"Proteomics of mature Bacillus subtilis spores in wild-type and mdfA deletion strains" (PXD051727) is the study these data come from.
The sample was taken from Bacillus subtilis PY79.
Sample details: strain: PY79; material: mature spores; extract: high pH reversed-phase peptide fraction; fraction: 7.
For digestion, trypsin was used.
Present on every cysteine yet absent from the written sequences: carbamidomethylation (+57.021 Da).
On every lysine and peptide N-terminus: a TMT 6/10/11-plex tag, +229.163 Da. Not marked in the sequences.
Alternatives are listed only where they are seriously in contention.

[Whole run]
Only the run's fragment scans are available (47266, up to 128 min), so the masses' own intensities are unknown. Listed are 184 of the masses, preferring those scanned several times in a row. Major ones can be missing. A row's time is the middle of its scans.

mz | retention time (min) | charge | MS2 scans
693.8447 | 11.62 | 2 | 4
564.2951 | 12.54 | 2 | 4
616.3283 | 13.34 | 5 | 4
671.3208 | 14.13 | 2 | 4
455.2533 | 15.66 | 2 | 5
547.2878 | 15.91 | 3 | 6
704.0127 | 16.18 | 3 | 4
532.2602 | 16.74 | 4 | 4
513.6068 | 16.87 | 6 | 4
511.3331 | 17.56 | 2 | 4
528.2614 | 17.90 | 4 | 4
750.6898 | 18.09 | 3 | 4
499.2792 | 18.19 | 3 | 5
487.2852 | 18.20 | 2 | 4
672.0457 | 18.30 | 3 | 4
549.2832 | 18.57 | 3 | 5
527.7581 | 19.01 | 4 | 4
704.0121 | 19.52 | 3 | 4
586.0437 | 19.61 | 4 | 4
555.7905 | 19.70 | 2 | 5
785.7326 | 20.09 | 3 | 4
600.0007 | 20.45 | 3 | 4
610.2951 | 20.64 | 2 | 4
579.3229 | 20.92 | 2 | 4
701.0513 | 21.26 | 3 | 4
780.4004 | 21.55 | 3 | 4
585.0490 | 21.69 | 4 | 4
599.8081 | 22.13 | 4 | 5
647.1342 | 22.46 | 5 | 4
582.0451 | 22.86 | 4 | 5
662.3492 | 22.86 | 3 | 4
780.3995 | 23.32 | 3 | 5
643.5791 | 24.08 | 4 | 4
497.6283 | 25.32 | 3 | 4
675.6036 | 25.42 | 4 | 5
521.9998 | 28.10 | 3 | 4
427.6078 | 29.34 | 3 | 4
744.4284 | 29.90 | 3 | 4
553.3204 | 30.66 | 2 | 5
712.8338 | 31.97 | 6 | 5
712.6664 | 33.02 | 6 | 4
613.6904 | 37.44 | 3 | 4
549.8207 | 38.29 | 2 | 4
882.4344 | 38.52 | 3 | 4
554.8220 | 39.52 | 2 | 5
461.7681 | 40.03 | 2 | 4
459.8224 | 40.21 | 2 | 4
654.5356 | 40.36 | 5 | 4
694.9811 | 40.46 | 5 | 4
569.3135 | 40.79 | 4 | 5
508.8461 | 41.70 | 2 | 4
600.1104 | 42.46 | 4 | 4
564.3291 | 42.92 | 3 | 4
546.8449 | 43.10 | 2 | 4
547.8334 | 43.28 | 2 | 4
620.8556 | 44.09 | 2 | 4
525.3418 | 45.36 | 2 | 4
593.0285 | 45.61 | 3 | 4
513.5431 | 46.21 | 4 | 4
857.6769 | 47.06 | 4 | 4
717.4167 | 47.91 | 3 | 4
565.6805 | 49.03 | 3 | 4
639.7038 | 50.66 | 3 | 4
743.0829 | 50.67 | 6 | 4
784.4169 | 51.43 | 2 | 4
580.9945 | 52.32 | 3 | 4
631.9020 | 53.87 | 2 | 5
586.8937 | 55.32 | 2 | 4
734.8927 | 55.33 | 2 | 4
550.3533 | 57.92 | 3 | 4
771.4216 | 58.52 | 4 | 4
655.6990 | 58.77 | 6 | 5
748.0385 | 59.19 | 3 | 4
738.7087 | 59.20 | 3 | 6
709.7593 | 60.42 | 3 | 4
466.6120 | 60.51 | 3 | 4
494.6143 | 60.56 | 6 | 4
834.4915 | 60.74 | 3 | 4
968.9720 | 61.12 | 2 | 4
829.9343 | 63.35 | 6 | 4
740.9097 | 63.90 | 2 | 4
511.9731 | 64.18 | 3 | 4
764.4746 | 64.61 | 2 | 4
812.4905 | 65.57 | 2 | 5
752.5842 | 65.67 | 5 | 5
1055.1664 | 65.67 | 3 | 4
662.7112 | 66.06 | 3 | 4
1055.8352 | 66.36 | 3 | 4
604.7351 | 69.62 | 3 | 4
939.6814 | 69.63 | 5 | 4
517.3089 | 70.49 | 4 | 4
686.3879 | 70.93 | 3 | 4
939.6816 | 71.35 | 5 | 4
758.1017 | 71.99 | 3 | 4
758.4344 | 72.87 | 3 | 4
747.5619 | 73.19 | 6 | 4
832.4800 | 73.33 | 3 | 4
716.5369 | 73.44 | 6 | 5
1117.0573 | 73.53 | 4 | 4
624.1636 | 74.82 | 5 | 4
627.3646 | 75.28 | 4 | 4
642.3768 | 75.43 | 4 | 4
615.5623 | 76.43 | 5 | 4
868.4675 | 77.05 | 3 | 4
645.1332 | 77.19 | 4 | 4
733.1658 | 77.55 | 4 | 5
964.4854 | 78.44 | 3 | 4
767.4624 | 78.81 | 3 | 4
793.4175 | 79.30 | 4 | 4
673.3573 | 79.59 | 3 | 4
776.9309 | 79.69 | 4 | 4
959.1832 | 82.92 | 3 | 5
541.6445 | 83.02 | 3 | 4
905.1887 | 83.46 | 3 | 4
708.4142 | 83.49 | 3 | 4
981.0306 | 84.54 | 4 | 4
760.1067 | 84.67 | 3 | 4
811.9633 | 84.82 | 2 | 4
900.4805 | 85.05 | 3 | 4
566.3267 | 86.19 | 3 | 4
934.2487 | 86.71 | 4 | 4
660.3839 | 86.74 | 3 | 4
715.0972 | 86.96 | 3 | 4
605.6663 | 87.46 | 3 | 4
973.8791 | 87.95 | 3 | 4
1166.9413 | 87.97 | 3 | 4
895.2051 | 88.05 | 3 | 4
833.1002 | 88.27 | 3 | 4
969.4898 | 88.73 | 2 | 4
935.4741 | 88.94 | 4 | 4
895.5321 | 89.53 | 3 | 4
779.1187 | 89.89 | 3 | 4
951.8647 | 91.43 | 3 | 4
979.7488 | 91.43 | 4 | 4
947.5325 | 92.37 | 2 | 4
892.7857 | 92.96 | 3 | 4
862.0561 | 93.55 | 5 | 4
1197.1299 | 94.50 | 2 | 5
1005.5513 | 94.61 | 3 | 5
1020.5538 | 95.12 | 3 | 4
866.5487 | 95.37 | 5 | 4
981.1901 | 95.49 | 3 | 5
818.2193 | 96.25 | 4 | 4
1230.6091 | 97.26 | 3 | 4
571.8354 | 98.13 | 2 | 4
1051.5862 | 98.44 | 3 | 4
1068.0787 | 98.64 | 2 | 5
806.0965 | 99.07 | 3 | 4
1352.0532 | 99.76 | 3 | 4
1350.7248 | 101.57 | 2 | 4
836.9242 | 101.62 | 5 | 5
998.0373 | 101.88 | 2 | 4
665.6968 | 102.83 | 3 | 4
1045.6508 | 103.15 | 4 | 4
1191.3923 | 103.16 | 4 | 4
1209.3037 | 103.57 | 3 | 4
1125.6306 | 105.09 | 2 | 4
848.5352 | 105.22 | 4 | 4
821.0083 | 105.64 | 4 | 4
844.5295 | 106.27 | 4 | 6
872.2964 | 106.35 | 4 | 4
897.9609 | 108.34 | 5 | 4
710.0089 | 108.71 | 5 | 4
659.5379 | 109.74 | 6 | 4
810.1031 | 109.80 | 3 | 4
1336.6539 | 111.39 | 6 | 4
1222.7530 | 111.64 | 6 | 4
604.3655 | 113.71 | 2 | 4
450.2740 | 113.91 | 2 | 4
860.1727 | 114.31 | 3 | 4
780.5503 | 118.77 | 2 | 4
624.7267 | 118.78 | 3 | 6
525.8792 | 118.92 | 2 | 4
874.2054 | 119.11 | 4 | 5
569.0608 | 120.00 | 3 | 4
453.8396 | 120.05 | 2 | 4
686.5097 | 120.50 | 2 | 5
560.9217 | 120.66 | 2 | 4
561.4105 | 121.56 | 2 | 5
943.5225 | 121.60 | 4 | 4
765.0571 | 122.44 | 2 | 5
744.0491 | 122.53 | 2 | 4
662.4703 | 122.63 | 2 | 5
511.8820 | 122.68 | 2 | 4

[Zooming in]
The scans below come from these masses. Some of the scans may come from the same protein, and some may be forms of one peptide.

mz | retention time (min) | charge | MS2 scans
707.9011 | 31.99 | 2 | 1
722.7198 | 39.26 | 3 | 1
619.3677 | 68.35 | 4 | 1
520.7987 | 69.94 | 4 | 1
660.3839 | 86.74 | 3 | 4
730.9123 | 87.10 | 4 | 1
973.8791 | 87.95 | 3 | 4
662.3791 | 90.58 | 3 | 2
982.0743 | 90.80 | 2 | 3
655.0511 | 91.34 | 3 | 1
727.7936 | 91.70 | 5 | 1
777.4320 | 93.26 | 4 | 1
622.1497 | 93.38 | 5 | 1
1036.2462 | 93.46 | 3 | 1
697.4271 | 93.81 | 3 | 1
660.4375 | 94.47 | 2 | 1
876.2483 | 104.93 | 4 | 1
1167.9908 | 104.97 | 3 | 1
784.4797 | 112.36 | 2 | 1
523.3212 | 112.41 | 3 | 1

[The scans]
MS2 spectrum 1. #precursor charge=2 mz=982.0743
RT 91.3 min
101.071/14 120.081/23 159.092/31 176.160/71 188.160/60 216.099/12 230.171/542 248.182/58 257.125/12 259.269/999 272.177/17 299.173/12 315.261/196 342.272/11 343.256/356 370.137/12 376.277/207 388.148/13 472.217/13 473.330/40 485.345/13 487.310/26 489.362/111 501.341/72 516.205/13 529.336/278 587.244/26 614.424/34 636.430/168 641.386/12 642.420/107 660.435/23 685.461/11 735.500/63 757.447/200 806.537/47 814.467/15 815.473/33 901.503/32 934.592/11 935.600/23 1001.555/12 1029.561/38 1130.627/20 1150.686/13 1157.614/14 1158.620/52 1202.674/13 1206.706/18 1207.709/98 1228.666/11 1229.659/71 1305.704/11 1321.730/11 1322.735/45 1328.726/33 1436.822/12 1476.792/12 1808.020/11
Rank 1: LWIDGSQQAVFLK (confidence 0.99)
Fragment annotation: 101.071 immonium Q | 120.081 immonium F | 159.092 immonium W | 216.099 internal SQ | 230.171 tag ion | 257.125 internal QQ | 299.173 internal QAV | 315.261 a1 | 343.256 b1 | 376.277 y1 | 388.148 internal DGSQ | 472.217 internal WIDG | 489.362 y2 | 501.341 a2 | 529.336 b2 | 614.424 a3 | 636.430 y3 | 642.420 b3 | 735.500 y4 | 757.447 b4 | 806.537 y5 | 814.467 b5 | 901.503 b6 | 934.592 y6 | 1029.561 b7 | 1157.614 b8 | 1206.706 y9 | 1228.666 b9 | 1321.730 y10

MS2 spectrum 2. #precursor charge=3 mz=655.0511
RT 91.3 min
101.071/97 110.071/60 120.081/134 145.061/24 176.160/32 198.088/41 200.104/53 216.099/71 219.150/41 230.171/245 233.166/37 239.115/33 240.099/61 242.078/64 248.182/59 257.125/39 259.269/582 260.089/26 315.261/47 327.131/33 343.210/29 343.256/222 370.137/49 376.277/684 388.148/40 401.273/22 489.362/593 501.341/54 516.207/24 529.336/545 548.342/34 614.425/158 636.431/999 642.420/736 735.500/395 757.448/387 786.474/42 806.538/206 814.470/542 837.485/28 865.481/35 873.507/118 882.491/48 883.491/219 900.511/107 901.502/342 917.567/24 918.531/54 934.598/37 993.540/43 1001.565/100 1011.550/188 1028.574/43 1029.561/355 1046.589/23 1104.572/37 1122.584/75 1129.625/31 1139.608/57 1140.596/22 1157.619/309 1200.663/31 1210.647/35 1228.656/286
Same neutral mass as scan 1, in a different charge state and at about the same time. The peaks in common include that scan's b8, b9, y1, y2, y3, y4, y5 and y6.
Rank 1: LWIDGSQQAVFLK (confidence 0.99)
Fragment annotation: 101.071 immonium Q | 120.081 immonium F | 145.061 internal GS | 198.088 internal SQ-H2O | 200.104 internal QA | 216.099 internal SQ | 230.171 tag ion | 242.078 internal DGS-H2O | 257.125 internal QQ | 260.089 internal DGS | 315.261 a1 | 343.256 b1 | 376.277 y1 | 388.148 internal DGSQ | 489.362 y2 | 501.341 a2 | 529.336 b2 | 614.425 a3 | 636.431 y3 | 642.420 b3 | 735.500 y4 | 757.448 b4 | 786.474 a5 | 806.538 y5 | 814.470 b5 | 873.507 a6 | 883.491 b6-H2O | 901.502 b6 | 917.567 y6-NH3 | 934.598 y6 | 1001.565 a7 | 1011.550 b7-H2O | 1029.561 b7 | 1129.625 a8 | 1139.608 b8-H2O | 1140.596 b8-NH3 | 1157.619 b8 | 1200.663 a9 | 1210.647 b9-H2O | 1228.656 b9

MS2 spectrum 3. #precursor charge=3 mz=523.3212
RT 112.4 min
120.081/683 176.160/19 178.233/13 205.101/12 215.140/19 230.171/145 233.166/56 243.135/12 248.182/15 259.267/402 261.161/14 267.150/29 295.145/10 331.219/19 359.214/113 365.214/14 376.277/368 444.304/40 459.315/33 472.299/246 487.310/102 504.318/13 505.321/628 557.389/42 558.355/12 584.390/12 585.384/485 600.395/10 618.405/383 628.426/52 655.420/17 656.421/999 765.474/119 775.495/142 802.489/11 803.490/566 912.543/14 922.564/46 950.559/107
Rank 1: ELLAFFLEK (confidence 0.99)
Fragment annotation: 120.081 immonium F | 215.140 internal LE-CO | 230.171 tag ion | 233.166 internal FL-CO | 243.135 internal LE | 261.161 internal FL | 267.150 internal FF-CO | 295.145 internal FF | 331.219 a1 | 359.214 b1 | 376.277 y1 | 444.304 a2 | 472.299 b2 | 487.310 y2-H2O | 505.321 y2 | 557.389 a3 | 585.384 b3 | 600.395 y3-H2O | 618.405 y3 | 628.426 a4 | 656.421 b4 | 765.474 y4 | 775.495 a5 | 803.490 b5 | 912.543 y5 | 922.564 a6 | 950.559 b6

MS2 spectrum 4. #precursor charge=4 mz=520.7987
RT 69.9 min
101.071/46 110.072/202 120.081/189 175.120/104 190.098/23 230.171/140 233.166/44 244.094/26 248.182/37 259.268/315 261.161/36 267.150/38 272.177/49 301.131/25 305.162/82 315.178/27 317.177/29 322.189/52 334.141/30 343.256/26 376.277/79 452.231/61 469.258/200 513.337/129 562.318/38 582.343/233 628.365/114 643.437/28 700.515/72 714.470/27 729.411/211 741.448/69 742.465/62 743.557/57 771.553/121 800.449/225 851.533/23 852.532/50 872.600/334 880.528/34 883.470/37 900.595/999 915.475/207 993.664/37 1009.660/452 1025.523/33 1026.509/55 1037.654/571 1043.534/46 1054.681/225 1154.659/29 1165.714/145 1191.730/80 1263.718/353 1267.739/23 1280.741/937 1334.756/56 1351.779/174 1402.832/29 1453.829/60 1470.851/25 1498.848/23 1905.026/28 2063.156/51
Rank 1: IKAEHQDAFLFFR (confidence 0.99)
Fragment annotation: 101.071 immonium Q | 110.072 immonium H | 120.081 immonium F | 175.120 y1 | 230.171 tag ion | 233.166 internal FL-CO | 244.094 internal QD | 261.161 internal FL | 305.162 y2-NH3 | 322.189 y2 | 334.141 internal DAF | 343.256 b1 | 452.231 y3-NH3 | 469.258 y3 | 582.343 y4 | 700.515 b2 | 729.411 y5 | 743.557 a3 | 771.553 b3 | 800.449 y6 | 872.600 a4 | 900.595 b4 | 915.475 y7 | 1009.660 a5 | 1025.523 y8-H2O | 1026.509 y8-NH3 | 1037.654 b5 | 1043.534 y8 | 1165.714 b6 | 1263.718 b7-NH3 | 1280.741 b7 | 1334.756 b8-NH3 | 1351.779 b8 | 1470.851 a9 | 1498.848 b9

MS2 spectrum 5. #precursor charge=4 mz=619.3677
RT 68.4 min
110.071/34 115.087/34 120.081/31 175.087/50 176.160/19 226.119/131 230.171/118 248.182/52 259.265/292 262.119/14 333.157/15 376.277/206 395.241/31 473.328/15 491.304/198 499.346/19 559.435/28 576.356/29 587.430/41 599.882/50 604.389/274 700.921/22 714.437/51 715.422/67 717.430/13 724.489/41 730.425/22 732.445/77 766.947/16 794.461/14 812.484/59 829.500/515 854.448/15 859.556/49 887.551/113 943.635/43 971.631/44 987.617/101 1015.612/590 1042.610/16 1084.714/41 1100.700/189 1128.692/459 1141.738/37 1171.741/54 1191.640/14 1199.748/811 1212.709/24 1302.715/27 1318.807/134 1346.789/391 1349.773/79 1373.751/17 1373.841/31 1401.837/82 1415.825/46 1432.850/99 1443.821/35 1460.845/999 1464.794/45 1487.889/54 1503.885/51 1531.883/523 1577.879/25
Rank 1: not identified
Part of the spectrum fits: KHYQIAFNAIPQIDK [z=4] - 376.277 y1 | 491.304 y2 | 604.389 y3 | 724.489 b2 | 732.445 y4 | 829.500 y5 | 887.551 b3 | 1015.612 b4 | 1128.692 b5 | 1460.845 b8 | 1531.883 b9

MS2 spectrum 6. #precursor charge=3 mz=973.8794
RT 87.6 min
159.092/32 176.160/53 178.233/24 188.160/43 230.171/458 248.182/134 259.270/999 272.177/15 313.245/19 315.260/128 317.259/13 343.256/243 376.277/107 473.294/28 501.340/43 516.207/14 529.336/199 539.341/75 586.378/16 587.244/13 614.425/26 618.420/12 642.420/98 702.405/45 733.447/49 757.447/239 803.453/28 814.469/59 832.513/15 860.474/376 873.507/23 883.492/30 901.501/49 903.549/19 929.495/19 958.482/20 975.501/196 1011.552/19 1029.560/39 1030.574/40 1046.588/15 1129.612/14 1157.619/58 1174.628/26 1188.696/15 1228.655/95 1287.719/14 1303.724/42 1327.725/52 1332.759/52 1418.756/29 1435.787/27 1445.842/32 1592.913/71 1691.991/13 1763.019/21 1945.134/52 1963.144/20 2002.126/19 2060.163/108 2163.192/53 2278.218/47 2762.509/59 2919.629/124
Against scan 1, the neutral mass is about 956.48 Da heavier. The peaks in common include scan 1's b3, b4, b5, b6, b7, b8, b9 and y1. Shifted by that mass: scan 1's y2 to 1445.842 (y8 here), y3 to 1592.913 (y9 here), y4 to 1691.991 (y10 here), y5 to 1763.019 (y11 here), y9 to 2163.192 (y15 here).
Rank 1: LWIDGSQQAVFLKDGTYYK (confidence 0.99)
Fragment annotation: 159.092 immonium W | 230.171 tag ion | 315.260 a1 | 343.256 b1 | 376.277 y1 | 473.294 internal KD | 501.340 a2 | 529.336 b2 | 539.341 y2 | 586.378 internal LKD | 614.425 a3 | 618.420 internal FLK | 642.420 b3 | 702.405 y3 | 733.447 internal FLKD | 757.447 b4 | 803.453 y4 | 814.469 b5 | 860.474 y5 | 873.507 y11-NH3²⁺ | 883.492 b6-H2O | 901.501 b6 | 958.482 y6-NH3 | 975.501 y6 | 1011.552 b7-H2O | 1029.560 b7 | 1157.619 b8 | 1228.655 b9 | 1327.725 b10 | 1332.759 y7 | 1445.842 y8 | 1592.913 y9 | 1691.991 y10 | 1763.019 y11 | 1945.134 b13 | 2002.126 y13-NH3 | 2060.163 b14 | 2163.192 y15 | 2278.218 y16 | 2919.629 parent

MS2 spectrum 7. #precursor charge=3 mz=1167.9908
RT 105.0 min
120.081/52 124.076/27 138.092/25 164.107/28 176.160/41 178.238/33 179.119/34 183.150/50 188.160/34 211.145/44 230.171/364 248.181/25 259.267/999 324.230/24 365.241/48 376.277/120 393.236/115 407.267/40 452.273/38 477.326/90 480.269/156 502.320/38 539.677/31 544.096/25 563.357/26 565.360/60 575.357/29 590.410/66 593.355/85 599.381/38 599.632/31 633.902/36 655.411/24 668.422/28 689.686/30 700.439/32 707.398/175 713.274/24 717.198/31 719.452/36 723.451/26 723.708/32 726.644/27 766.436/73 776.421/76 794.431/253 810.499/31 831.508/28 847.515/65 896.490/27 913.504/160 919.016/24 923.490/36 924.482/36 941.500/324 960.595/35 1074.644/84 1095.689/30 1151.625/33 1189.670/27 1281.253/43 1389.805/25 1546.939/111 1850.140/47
Rank 1: YSLNSFPILTLSVSSDKDNLQELTK selected as M+2 (confidence 0.99)
Fragment annotation: 120.081 immonium F | 183.150 internal PI-CO | 211.145 internal PI | 230.171 tag ion | 324.230 internal PIL | 365.241 a1 | 376.277 y1 | 393.236 b1 | 452.273 a2 | 477.326 y2 | 480.269 b2 | 565.360 a3 | 590.410 y3 | 593.355 b3 | 707.398 b4 | 719.452 y4 | 766.436 a5 | 776.421 b5-H2O | 794.431 b5 | 847.515 y5 | 913.504 a6 | 923.490 b6-H2O | 924.482 b6-NH3 | 941.500 b6 | 960.595 y6 | 1074.644 y7 | 1189.670 y8 | 1546.939 y9

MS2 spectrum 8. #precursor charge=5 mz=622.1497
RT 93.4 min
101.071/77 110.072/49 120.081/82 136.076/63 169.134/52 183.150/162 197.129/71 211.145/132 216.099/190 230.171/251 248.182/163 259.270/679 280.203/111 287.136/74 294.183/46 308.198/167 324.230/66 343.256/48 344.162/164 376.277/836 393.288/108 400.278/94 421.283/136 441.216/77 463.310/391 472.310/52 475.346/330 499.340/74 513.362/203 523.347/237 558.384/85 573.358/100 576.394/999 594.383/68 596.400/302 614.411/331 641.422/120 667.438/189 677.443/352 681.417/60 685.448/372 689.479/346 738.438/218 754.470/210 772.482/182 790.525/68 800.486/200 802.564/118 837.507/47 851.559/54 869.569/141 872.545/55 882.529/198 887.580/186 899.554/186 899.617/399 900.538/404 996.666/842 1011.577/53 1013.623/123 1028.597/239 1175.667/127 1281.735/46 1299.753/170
Rank 1: LGLTASQISQALM(+15.99)SQTSQEPLTTVK (confidence 0.99)
Fragment annotation: 101.071 immonium Q | 183.150 internal PL-CO | 211.145 internal PL | 216.099 internal SQ | 230.171 tag ion | 287.136 internal ASQ | 343.256 b1 | 376.277 y1 | 400.278 b2 | 475.346 y2 | 513.362 b3 | 558.384 y3-H2O | 576.394 y3 | 596.400 b4-H2O | 614.411 b4 | 667.438 b5-H2O | 677.443 y4 | 685.448 b5 | 754.470 b6-H2O | 772.482 b6 | 790.525 y5 | 869.569 y6-H2O | 872.545 a7 | 882.529 b7-H2O | 887.580 y6 | 900.538 b7 | 1013.623 b8 | 1281.735 b11-H2O | 1299.753 b11

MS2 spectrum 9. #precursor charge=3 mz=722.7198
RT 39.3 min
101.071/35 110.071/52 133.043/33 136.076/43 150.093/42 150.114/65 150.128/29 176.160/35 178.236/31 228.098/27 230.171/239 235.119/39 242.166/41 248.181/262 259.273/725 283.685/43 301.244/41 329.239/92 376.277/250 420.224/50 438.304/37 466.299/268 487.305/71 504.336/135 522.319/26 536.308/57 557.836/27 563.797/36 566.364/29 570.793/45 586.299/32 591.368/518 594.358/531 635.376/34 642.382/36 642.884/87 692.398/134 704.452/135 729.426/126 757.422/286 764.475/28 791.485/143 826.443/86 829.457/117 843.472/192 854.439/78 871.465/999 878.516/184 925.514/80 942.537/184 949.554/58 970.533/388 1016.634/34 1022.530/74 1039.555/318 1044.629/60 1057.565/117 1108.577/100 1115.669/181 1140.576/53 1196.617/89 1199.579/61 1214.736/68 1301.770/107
Rank 1: VHQYNVSCASSISQK (confidence 0.99)
Fragment annotation: 101.071 immonium Q | 110.071 immonium H | 133.043 immonium C(cam) | 136.076 immonium Y | 230.171 tag ion | 301.244 a1 | 329.239 b1 | 376.277 y1 | 438.304 a2 | 466.299 b2 | 487.305 y2-NH3 | 504.336 y2 | 566.364 a3 | 591.368 y3 | 594.358 b3 | 704.452 y4 | 729.426 a4 | 757.422 b4 | 791.485 y5 | 843.472 a5 | 854.439 b5-NH3 | 871.465 b5 | 878.516 y6 | 942.537 a6 | 949.554 y7 | 970.533 b6 | 1039.555 b7-H2O | 1057.565 b7 | 1196.617 y9 | 1199.579 b8-H2O

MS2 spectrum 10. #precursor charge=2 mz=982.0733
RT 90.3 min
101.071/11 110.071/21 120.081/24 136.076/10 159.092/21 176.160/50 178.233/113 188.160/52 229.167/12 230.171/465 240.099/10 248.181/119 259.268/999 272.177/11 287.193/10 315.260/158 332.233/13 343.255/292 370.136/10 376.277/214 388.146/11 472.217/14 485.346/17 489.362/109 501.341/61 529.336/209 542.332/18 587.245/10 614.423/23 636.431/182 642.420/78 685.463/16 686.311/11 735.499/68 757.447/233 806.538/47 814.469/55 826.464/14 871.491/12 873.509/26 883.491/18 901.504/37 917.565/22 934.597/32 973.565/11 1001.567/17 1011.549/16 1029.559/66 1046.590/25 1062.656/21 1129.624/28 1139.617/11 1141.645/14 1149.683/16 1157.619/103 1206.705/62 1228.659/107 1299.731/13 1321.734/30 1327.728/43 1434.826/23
Same neutral mass as scan 2, at another charge. The peaks in common include scan 2's b8, b9, y1, y2, y3, y4, y5 and y6.
Rank 1: LWIDGSQQAVFLK (confidence 0.99)
Fragment annotation: 101.071 immonium Q | 120.081 immonium F | 159.092 immonium W | 230.171 tag ion | 315.260 a1 | 343.255 b1 | 376.277 y1 | 388.146 internal DGSQ | 489.362 y2 | 501.341 a2 | 529.336 b2 | 614.423 a3 | 636.431 y3 | 642.420 b3 | 735.499 y4 | 757.447 b4 | 806.538 y5 | 814.469 b5 | 873.509 a6 | 883.491 b6-H2O | 901.504 b6 | 917.565 y6-NH3 | 934.597 y6 | 973.565 parent-NH3²⁺ | 1001.567 a7 | 1011.549 b7-H2O | 1029.559 b7 | 1062.656 y7 | 1129.624 a8 | 1139.617 b8-H2O | 1149.683 y8 | 1157.619 b8 | 1206.705 y9 | 1228.659 b9 | 1299.731 a10 | 1321.734 y10 | 1327.728 b10 | 1434.826 y11

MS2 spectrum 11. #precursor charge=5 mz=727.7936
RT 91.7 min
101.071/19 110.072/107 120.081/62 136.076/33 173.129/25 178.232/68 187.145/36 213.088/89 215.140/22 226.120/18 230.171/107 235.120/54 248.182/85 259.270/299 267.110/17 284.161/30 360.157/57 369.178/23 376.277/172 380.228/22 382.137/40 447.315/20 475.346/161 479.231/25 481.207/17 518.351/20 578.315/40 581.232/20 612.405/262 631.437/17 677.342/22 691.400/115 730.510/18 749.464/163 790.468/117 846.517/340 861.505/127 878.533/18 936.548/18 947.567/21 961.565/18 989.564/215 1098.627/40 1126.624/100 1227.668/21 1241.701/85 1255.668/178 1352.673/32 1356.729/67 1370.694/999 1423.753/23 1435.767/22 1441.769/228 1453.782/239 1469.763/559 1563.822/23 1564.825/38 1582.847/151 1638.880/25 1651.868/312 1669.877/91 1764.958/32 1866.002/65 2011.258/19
Rank 1: FSNLVAQHEDVISLTIGQPDFFTPHHVK (confidence 0.99)
Fragment annotation: 101.071 immonium Q | 110.072 immonium H | 120.081 immonium F | 187.145 internal LT-CO | 213.088 internal PD | 215.140 internal LT | 226.120 internal QP | 230.171 tag ion | 235.120 internal PH | 267.110 internal HE | 360.157 internal PDF | 376.277 y1 | 382.137 internal HED | 475.346 y2 | 481.207 internal HEDV | 578.315 b3 | 612.405 y3 | 677.342 b10-NH3²⁺ | 691.400 b4 | 749.464 y4 | 790.468 b5 | 846.517 y5 | 861.505 b6 | 947.567 y6 | 961.565 a7 | 989.564 b7 | 1098.627 a8 | 1126.624 b8 | 1227.668 a9 | 1241.701 y8 | 1255.668 b9 | 1352.673 b10-H2O | 1356.729 y9 | 1370.694 b10 | 1435.767 y10-H2O | 1441.769 a11 | 1453.782 y10 | 1469.763 b11 | 1563.822 y11-H2O | 1564.825 b12-H2O | 1582.847 b12 | 1651.868 b13-H2O | 1669.877 b13 | 1764.958 b14-H2O | 1866.002 b15-H2O

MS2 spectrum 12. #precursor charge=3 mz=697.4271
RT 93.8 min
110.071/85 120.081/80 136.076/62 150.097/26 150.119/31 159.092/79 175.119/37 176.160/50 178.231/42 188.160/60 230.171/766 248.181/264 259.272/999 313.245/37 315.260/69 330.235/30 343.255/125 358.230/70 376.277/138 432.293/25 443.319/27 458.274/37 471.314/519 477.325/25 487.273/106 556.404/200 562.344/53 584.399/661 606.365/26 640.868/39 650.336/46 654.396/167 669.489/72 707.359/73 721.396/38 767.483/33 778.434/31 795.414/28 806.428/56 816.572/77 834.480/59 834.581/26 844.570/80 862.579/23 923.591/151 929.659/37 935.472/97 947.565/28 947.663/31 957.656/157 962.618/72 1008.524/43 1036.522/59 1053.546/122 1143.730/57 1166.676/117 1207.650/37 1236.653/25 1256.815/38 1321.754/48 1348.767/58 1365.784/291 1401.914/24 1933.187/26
Rank 1: KGSLLWLLDETK (confidence 0.90)
Fragment annotation: 159.092 immonium W | 230.171 tag ion | 376.277 y1 | 477.325 y2 | 606.365 y3 | 721.396 y4 | 816.572 a4 | 834.480 y5 | 844.570 b4 | 929.659 a5 | 947.565 y6 | 957.656 b5 | 1143.730 b6 | 1256.815 b7

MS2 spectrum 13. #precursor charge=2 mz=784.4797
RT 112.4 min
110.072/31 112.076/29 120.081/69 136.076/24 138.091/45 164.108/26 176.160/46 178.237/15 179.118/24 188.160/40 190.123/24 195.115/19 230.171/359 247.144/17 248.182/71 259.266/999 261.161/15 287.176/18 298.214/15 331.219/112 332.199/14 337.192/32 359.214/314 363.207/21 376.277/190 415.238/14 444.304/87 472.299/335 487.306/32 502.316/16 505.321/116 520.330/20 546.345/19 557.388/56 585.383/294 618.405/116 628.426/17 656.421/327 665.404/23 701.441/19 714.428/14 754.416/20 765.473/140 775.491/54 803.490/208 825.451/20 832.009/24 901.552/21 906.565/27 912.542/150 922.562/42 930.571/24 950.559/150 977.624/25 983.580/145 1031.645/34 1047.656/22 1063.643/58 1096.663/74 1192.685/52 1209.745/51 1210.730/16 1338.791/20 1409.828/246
Same neutral mass as scan 3, in a different charge state and at about the same time. Shared peaks include scan 3's b4, b5, b6, y1, y2, y3, y4 and y5.
Rank 1: ELLAFFLEK (confidence 0.99)
Fragment annotation: 120.081 immonium F | 230.171 tag ion | 261.161 internal FL | 298.214 internal LLA | 331.219 a1 | 332.199 internal LAF | 359.214 b1 | 376.277 y1 | 444.304 a2 | 472.299 b2 | 487.306 y2-H2O | 505.321 y2 | 557.388 a3 | 585.383 b3 | 618.405 y3 | 628.426 a4 | 656.421 b4 | 765.473 y4 | 775.491 a5 | 803.490 b5 | 912.542 y5 | 922.562 a6 | 950.559 b6 | 983.580 y6 | 1063.643 b7 | 1096.663 y7 | 1192.685 b8 | 1209.745 y8

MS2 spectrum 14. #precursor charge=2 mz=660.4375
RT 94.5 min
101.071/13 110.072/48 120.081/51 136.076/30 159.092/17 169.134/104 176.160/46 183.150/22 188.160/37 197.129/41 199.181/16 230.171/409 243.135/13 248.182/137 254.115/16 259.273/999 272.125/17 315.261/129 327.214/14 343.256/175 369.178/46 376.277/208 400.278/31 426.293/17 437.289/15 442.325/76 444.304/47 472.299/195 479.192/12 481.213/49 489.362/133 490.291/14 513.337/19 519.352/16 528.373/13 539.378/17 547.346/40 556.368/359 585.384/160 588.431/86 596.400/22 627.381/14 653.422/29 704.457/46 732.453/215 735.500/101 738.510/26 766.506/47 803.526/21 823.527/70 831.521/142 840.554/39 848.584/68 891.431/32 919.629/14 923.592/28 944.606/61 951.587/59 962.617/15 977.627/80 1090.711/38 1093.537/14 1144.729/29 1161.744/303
Rank 1: LELFVLK (confidence 0.95); IELFVIK (confidence 0.05)
Fragment annotation under the best match: 120.081 immonium F | 230.171 tag ion | 315.261 a1 | 343.256 b1 | 376.277 y1 | 444.304 a2 | 472.299 b2 | 489.362 y2 | 585.384 b3 | 588.431 y3 | 704.457 a4 | 732.453 b4 | 735.500 y4 | 803.526 a5 | 831.521 b5 | 848.584 y5 | 944.606 b6 | 977.627 y6

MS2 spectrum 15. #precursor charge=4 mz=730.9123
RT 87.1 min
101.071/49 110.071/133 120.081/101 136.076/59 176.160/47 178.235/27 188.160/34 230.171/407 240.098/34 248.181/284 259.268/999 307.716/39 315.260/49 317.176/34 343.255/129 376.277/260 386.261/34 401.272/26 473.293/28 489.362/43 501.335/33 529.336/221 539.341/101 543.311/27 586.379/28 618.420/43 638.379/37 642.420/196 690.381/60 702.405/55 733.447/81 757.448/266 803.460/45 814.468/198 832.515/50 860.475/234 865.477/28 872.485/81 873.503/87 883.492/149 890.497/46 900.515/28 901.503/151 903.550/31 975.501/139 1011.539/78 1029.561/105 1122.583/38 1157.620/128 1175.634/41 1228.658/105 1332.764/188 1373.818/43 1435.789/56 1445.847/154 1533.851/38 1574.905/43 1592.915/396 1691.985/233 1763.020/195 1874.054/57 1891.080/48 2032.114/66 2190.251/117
Rank 1: LWIDGSQQAVFLKDGTYYK selected as M+1 (confidence 0.99)
Fragment annotation: 101.071 immonium Q | 120.081 immonium F | 136.076 immonium Y | 230.171 tag ion | 315.260 a1 | 343.255 b1 | 376.277 y1 | 473.293 internal KD | 529.336 b2 | 539.341 y2 | 586.379 internal LKD | 618.420 internal FLK | 642.420 b3 | 702.405 y3 | 733.447 internal FLKD | 757.448 b4 | 803.460 y4 | 814.468 b5 | 860.475 y5 | 873.503 y11-NH3²⁺ | 883.492 b6-H2O | 901.503 b6 | 975.501 y6 | 1029.561 b7 | 1157.620 b8 | 1228.658 b9 | 1332.764 y7 | 1445.847 y8 | 1574.905 y9-H2O | 1592.915 y9 | 1691.985 y10 | 1763.020 y11 | 1874.054 y12-NH3 | 1891.080 y12

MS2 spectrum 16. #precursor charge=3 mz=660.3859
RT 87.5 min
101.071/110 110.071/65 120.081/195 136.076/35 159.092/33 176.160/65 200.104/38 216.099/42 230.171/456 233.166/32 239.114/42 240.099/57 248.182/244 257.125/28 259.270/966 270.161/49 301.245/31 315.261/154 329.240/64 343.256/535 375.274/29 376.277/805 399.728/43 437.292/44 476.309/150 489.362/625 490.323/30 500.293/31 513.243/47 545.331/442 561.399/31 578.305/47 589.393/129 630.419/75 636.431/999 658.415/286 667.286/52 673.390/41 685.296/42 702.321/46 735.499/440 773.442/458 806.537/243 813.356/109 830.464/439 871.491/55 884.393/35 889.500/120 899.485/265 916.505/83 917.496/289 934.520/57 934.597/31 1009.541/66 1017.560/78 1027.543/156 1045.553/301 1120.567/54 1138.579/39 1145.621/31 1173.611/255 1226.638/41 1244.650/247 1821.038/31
Against scan 1, this peptide measures about 16.00 Da heavier. Recurring here: that scan's b1, y1, y2, y3, y4, y5 and y6. Shifted by that mass: that scan's b2 to 545.331, b3 to 658.415, b4 to 773.442, b5 to 830.464, b6 to 917.496.
Rank 1: LW(+15.99)IDGSQQAVFLK (confidence 0.90)
Fragment annotation: 101.071 immonium Q | 120.081 immonium F | 159.092 immonium W | 200.104 internal QA | 216.099 internal SQ | 230.171 tag ion | 257.125 internal QQ | 315.261 a1 | 343.256 b1 | 376.277 y1 | 489.362 y2 | 545.331 b2 | 630.419 a3 | 636.431 y3 | 658.415 b3 | 735.499 y4 | 773.442 b4 | 806.537 y5 | 830.464 b5 | 889.500 a6 | 899.485 b6-H2O | 917.496 b6 | 934.597 y6 | 1017.560 a7 | 1027.543 b7-H2O | 1045.553 b7 | 1145.621 a8 | 1173.611 b8 | 1226.638 b9-H2O | 1244.650 b9

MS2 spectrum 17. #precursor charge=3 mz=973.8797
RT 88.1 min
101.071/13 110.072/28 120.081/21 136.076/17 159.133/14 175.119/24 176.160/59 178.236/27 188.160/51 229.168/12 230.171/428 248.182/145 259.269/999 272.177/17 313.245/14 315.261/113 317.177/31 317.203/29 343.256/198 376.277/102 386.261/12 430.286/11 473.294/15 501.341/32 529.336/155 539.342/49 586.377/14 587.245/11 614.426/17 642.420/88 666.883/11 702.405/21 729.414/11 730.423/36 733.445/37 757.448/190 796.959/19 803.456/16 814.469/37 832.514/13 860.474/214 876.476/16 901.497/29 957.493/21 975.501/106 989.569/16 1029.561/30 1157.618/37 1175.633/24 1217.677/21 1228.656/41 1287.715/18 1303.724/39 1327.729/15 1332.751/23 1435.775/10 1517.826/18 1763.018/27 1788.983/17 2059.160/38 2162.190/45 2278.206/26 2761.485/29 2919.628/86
Same precursor as scan 6. The peaks in common include scan 6's y2, y3, y4, y5, y6, y7, y11 and y16.
Rank 1: LWIDGSQQAVFLKDGTYYK (confidence 0.99)
Fragment annotation: 101.071 immonium Q | 120.081 immonium F | 136.076 immonium Y | 230.171 tag ion | 315.261 a1 | 343.256 b1 | 376.277 y1 | 473.294 internal KD | 501.341 a2 | 529.336 b2 | 539.342 y2 | 586.377 internal LKD | 614.426 a3 | 642.420 b3 | 666.883 y7²⁺ | 702.405 y3 | 733.445 internal FLKD | 757.448 b4 | 796.959 y9²⁺ | 803.456 y4 | 814.469 b5 | 860.474 y5 | 901.497 b6 | 957.493 y6-H2O | 975.501 y6 | 1029.561 b7 | 1157.618 b8 | 1228.656 b9 | 1327.729 b10 | 1332.751 y7 | 1763.018 y11 | 2278.206 y16 | 2919.628 parent

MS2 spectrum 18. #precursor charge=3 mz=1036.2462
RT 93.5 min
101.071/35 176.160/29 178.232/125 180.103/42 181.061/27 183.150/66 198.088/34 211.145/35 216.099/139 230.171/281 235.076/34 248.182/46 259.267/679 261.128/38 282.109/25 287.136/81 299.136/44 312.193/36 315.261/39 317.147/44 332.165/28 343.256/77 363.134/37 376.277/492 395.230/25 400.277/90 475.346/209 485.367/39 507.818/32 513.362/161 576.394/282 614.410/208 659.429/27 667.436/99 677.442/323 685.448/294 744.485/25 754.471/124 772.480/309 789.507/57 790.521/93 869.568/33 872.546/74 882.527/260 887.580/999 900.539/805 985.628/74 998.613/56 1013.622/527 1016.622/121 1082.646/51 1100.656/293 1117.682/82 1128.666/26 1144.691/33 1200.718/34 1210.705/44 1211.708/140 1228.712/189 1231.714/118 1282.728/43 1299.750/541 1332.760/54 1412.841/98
Same neutral mass as scan 8, at another charge and at about the same time. Recurring here: scan 8's b8, b11, y1, y2, y3, y4, y5 and y6.
Rank 1: LGLTASQISQALM(+15.99)SQTSQEPLTTVK (confidence 0.90)
Fragment annotation: 101.071 immonium Q | 183.150 internal PL-CO | 198.088 internal SQ-H2O | 211.145 internal PL | 216.099 internal SQ | 230.171 tag ion | 235.076 internal M(+15.99)S | 261.128 internal LM(+15.99) | 287.136 internal ASQ | 299.136 internal SQT-H2O | 312.193 internal PLT | 315.261 a1 | 317.147 internal SQT | 332.165 internal ALM(+15.99) | 343.256 b1 | 363.134 internal M(+15.99)SQ | 376.277 y1 | 400.277 b2 | 475.346 y2 | 485.367 a3 | 513.362 b3 | 576.394 y3 | 614.410 b4 | 659.429 y4-H2O | 667.436 b5-H2O | 677.442 y4 | 685.448 b5 | 744.485 a6 | 754.471 b6-H2O | 772.480 b6 | 790.521 y5 | 869.568 y6-H2O | 872.546 a7 | 882.527 b7-H2O | 887.580 y6 | 900.539 b7 | 985.628 a8 | 998.613 y7-H2O | 1013.622 b8 | 1016.622 y7 | 1082.646 b9-H2O | 1100.656 b9 | 1144.691 y8 | 1200.718 a10 | 1210.705 b10-H2O | 1228.712 b10 | 1231.714 y9 | 1282.728 b11-NH3 | 1299.750 b11 | 1332.760 y10 | 1412.841 b12

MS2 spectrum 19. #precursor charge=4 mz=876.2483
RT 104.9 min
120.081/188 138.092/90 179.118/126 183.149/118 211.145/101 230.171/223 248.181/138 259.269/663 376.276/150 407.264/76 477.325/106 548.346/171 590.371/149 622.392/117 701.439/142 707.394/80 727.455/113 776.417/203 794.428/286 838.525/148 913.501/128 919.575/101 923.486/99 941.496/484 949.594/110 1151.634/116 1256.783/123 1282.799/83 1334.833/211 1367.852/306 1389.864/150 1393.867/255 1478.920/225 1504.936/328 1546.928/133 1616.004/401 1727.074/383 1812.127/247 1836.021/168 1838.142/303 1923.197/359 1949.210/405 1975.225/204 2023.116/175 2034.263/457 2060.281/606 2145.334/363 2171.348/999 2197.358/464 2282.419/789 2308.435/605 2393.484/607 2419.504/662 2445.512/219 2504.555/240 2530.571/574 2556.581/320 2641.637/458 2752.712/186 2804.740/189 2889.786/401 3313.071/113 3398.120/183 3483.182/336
Rank 1: YSLNSFPILTLSVSSDKDNLQELTK selected as M+2 (confidence 0.90)
Fragment annotation: 120.081 immonium F | 230.171 tag ion | 376.276 y1 | 477.325 y2 | 701.439 y4-H2O | 707.394 b4 | 776.417 b5-H2O | 794.428 b5 | 913.501 a6 | 923.486 b6-H2O | 941.496 b6 | 1151.634 b8 | 1546.928 y9 | 1836.021 y12

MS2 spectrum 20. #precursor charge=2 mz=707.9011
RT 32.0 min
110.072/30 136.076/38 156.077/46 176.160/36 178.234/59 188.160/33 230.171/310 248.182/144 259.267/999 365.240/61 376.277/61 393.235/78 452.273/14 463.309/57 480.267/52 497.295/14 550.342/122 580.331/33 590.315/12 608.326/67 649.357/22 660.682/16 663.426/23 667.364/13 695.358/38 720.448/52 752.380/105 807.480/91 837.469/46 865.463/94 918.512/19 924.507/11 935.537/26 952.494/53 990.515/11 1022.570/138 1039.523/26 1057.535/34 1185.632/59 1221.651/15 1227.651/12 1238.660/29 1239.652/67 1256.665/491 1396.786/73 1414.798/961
Rank 1: YSQSGISSK (confidence 0.99)
Fragment annotation: 136.076 immonium Y | 230.171 tag ion | 365.240 a1 | 376.277 y1 | 393.235 b1 | 452.273 a2 | 463.309 y2 | 480.267 b2 | 550.342 y3 | 580.331 a3 | 590.315 b3-H2O | 608.326 b3 | 663.426 y4 | 667.364 a4 | 695.358 b4 | 720.448 y5 | 752.380 b5 | 807.480 y6 | 837.469 a6 | 865.463 b6 | 918.512 y7-NH3 | 924.507 a7 | 935.537 y7 | 952.494 b7 | 1022.570 y8 | 1039.523 b8 | 1414.798 parent

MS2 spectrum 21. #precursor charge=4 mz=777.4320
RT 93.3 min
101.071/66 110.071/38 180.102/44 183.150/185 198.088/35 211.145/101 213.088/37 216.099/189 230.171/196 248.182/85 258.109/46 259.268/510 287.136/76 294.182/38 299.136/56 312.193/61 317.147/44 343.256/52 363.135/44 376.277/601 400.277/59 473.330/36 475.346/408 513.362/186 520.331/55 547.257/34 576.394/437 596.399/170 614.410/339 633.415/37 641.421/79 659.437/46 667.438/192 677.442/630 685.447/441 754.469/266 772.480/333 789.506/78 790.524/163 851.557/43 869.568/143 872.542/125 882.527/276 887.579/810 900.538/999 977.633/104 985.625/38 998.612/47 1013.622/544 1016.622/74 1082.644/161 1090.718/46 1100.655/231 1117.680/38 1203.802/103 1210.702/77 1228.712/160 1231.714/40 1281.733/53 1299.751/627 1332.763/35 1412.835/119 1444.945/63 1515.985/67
The same neutral mass as scan 8, in a different charge state and at about the same time. The peaks in common include scan 8's b8, b11, y1, y2, y3, y4, y5 and y6.
Rank 1: LGLTASQISQALM(+15.99)SQTSQEPLTTVK (confidence 0.99)
Fragment annotation: 101.071 immonium Q | 183.150 internal PL-CO | 198.088 internal SQ-H2O | 211.145 internal PL | 216.099 internal SQ | 230.171 tag ion | 258.109 internal QE | 287.136 internal ASQ | 294.182 internal PLT-H2O | 299.136 internal SQT-H2O | 312.193 internal PLT | 317.147 internal SQT | 343.256 b1 | 363.135 internal M(+15.99)SQ | 376.277 y1 | 400.277 b2 | 475.346 y2 | 513.362 b3 | 576.394 y3 | 596.399 b4-H2O | 614.410 b4 | 659.437 y4-H2O | 667.438 b5-H2O | 677.442 y4 | 685.447 b5 | 754.469 b6-H2O | 772.480 b6 | 790.524 y5 | 869.568 y6-H2O | 872.542 a7 | 882.527 b7-H2O | 887.579 y6 | 900.538 b7 | 985.625 a8 | 998.612 y7-H2O | 1013.622 b8 | 1016.622 y7 | 1082.644 b9-H2O | 1100.655 b9 | 1210.702 b10-H2O | 1228.712 b10 | 1231.714 y9 | 1281.733 b11-H2O | 1299.751 b11 | 1332.763 y10 | 1412.835 b12

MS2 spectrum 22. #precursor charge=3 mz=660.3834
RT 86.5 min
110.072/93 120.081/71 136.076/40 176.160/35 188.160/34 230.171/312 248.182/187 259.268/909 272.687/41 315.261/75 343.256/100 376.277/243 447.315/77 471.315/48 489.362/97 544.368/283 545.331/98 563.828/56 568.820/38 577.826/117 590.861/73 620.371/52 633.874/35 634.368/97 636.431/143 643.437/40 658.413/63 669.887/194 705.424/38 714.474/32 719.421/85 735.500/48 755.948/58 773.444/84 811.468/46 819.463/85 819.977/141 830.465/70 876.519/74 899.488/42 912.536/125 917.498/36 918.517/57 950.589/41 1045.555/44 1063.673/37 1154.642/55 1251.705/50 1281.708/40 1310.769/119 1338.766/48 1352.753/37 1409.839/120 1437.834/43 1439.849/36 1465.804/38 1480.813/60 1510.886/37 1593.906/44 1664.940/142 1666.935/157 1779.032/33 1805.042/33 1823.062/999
Same precursor as scan 16. Shared peaks include scan 16's b4, b5, b6, b7, y1, y2, y3 and y4.
Rank 1: LW(+15.99)IDGSQQAVFLK (confidence 0.90)
Fragment annotation: 120.081 immonium F | 230.171 tag ion | 315.261 a1 | 343.256 b1 | 376.277 y1 | 489.362 y2 | 545.331 b2 | 636.431 y3 | 658.413 b3 | 735.500 y4 | 773.444 b4 | 830.465 b5 | 899.488 b6-H2O | 917.498 b6 | 1045.555 b7

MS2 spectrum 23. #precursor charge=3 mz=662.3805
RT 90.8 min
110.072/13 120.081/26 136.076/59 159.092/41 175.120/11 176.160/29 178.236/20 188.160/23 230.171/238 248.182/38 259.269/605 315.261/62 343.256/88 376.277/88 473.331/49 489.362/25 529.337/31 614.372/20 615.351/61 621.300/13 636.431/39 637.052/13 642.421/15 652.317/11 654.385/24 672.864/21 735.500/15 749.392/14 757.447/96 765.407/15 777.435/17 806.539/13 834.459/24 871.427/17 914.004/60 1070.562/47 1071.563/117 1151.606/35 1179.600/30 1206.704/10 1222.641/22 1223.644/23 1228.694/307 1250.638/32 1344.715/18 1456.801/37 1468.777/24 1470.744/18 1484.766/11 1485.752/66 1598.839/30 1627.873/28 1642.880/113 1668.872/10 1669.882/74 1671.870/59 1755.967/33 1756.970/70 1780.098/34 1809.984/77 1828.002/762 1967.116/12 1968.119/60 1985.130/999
Rank 1: LWIDGSQQAVFLK, carrying a sodium ion in place of a proton (+21.982 Da) at an undetermined site (confidence 0.40)
Fragment annotation: 120.081 immonium F | 159.092 immonium W | 230.171 tag ion | 315.261 a1 | 343.256 b1 | 376.277 y1 | 489.362 y2 | 529.337 b2 | 636.431 y3 | 642.421 b3 | 735.500 y4 | 806.539 y5 | 1151.606 a8 | 1179.600 b8 | 1206.704 y9 | 1222.641 a9 | 1223.644 a9 13C | 1250.638 b9 | 1456.801 y11 | 1642.880 y12 | 1985.130 parent

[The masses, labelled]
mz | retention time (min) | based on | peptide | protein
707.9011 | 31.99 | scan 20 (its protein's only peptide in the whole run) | YSQSGISSK | ytzH (rests on one peptide)
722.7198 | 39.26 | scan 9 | VHQYNVSCASSISQK | dapX
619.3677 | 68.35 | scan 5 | not assigned | -
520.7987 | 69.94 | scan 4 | IKAEHQDAFLFFR | mutS
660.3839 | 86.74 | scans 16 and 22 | LW(+15.99)IDGSQQAVFLK | yhfM
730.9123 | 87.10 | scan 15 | LWIDGSQQAVFLKDGTYYK selected as M+1 | yhfM
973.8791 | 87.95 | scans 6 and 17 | LWIDGSQQAVFLKDGTYYK | yhfM
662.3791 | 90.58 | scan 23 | LWIDGSQQAVFLK with a sodium ion in place of a proton (+21.982 Da) (unlocalised) (only a guess) | yhfM, if the peptide is right
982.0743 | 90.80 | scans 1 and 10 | LWIDGSQQAVFLK | yhfM
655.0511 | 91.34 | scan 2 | LWIDGSQQAVFLK | yhfM
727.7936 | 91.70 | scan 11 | FSNLVAQHEDVISLTIGQPDFFTPHHVK | dapX
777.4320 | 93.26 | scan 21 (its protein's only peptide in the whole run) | LGLTASQISQALM(+15.99)SQTSQEPLTTVK | swrC (rests on one peptide)
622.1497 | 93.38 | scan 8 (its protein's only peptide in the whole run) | LGLTASQISQALM(+15.99)SQTSQEPLTTVK | swrC (rests on one peptide)
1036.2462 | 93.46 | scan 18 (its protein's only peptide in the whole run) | LGLTASQISQALM(+15.99)SQTSQEPLTTVK | swrC (rests on one peptide)
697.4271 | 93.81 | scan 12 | KGSLLWLLDETK | mutS
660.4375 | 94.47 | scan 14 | LELFVLK | dapX (or a close relative)
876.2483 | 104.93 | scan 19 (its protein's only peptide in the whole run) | YSLNSFPILTLSVSSDKDNLQELTK selected as M+2 | swrC (rests on one peptide)
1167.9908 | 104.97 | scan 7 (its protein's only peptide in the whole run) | YSLNSFPILTLSVSSDKDNLQELTK selected as M+2 | swrC (rests on one peptide)
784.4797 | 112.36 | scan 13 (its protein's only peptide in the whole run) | ELLAFFLEK | yjcP (rests on one peptide)
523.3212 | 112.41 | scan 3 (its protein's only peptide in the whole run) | ELLAFFLEK | yjcP (rests on one peptide)

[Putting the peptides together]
- Scans 1, 2, 6, 10, 15, 16, 17 and 22: 2 peptides of Uncharacterized protein YhfM (yhfM, O07611). These scans cover residues 94-112 of its 131 residues. Scan 23 may belong here too.
- Scans 4 and 12: 2 peptides of DNA mismatch repair protein MutS (mutS, P49849). These scans cover residues 14-26 and 272-283 of its 858 residues.
- Scans 7, 8, 18, 19 and 21: 2 peptides of Swarming motility protein SwrC (swrC, O31501). These scans cover residues 130-154 and 748-772 of its 1052 residues.
- Scans 9, 11 and 14: 3 peptides of Probable N-acetyl-LL-diaminopimelate aminotransferase (dapX, P16524). These scans cover residues 20-47, 256-270 and 375-381 of its 393 residues. 1 of the peptides could also come from a close relative.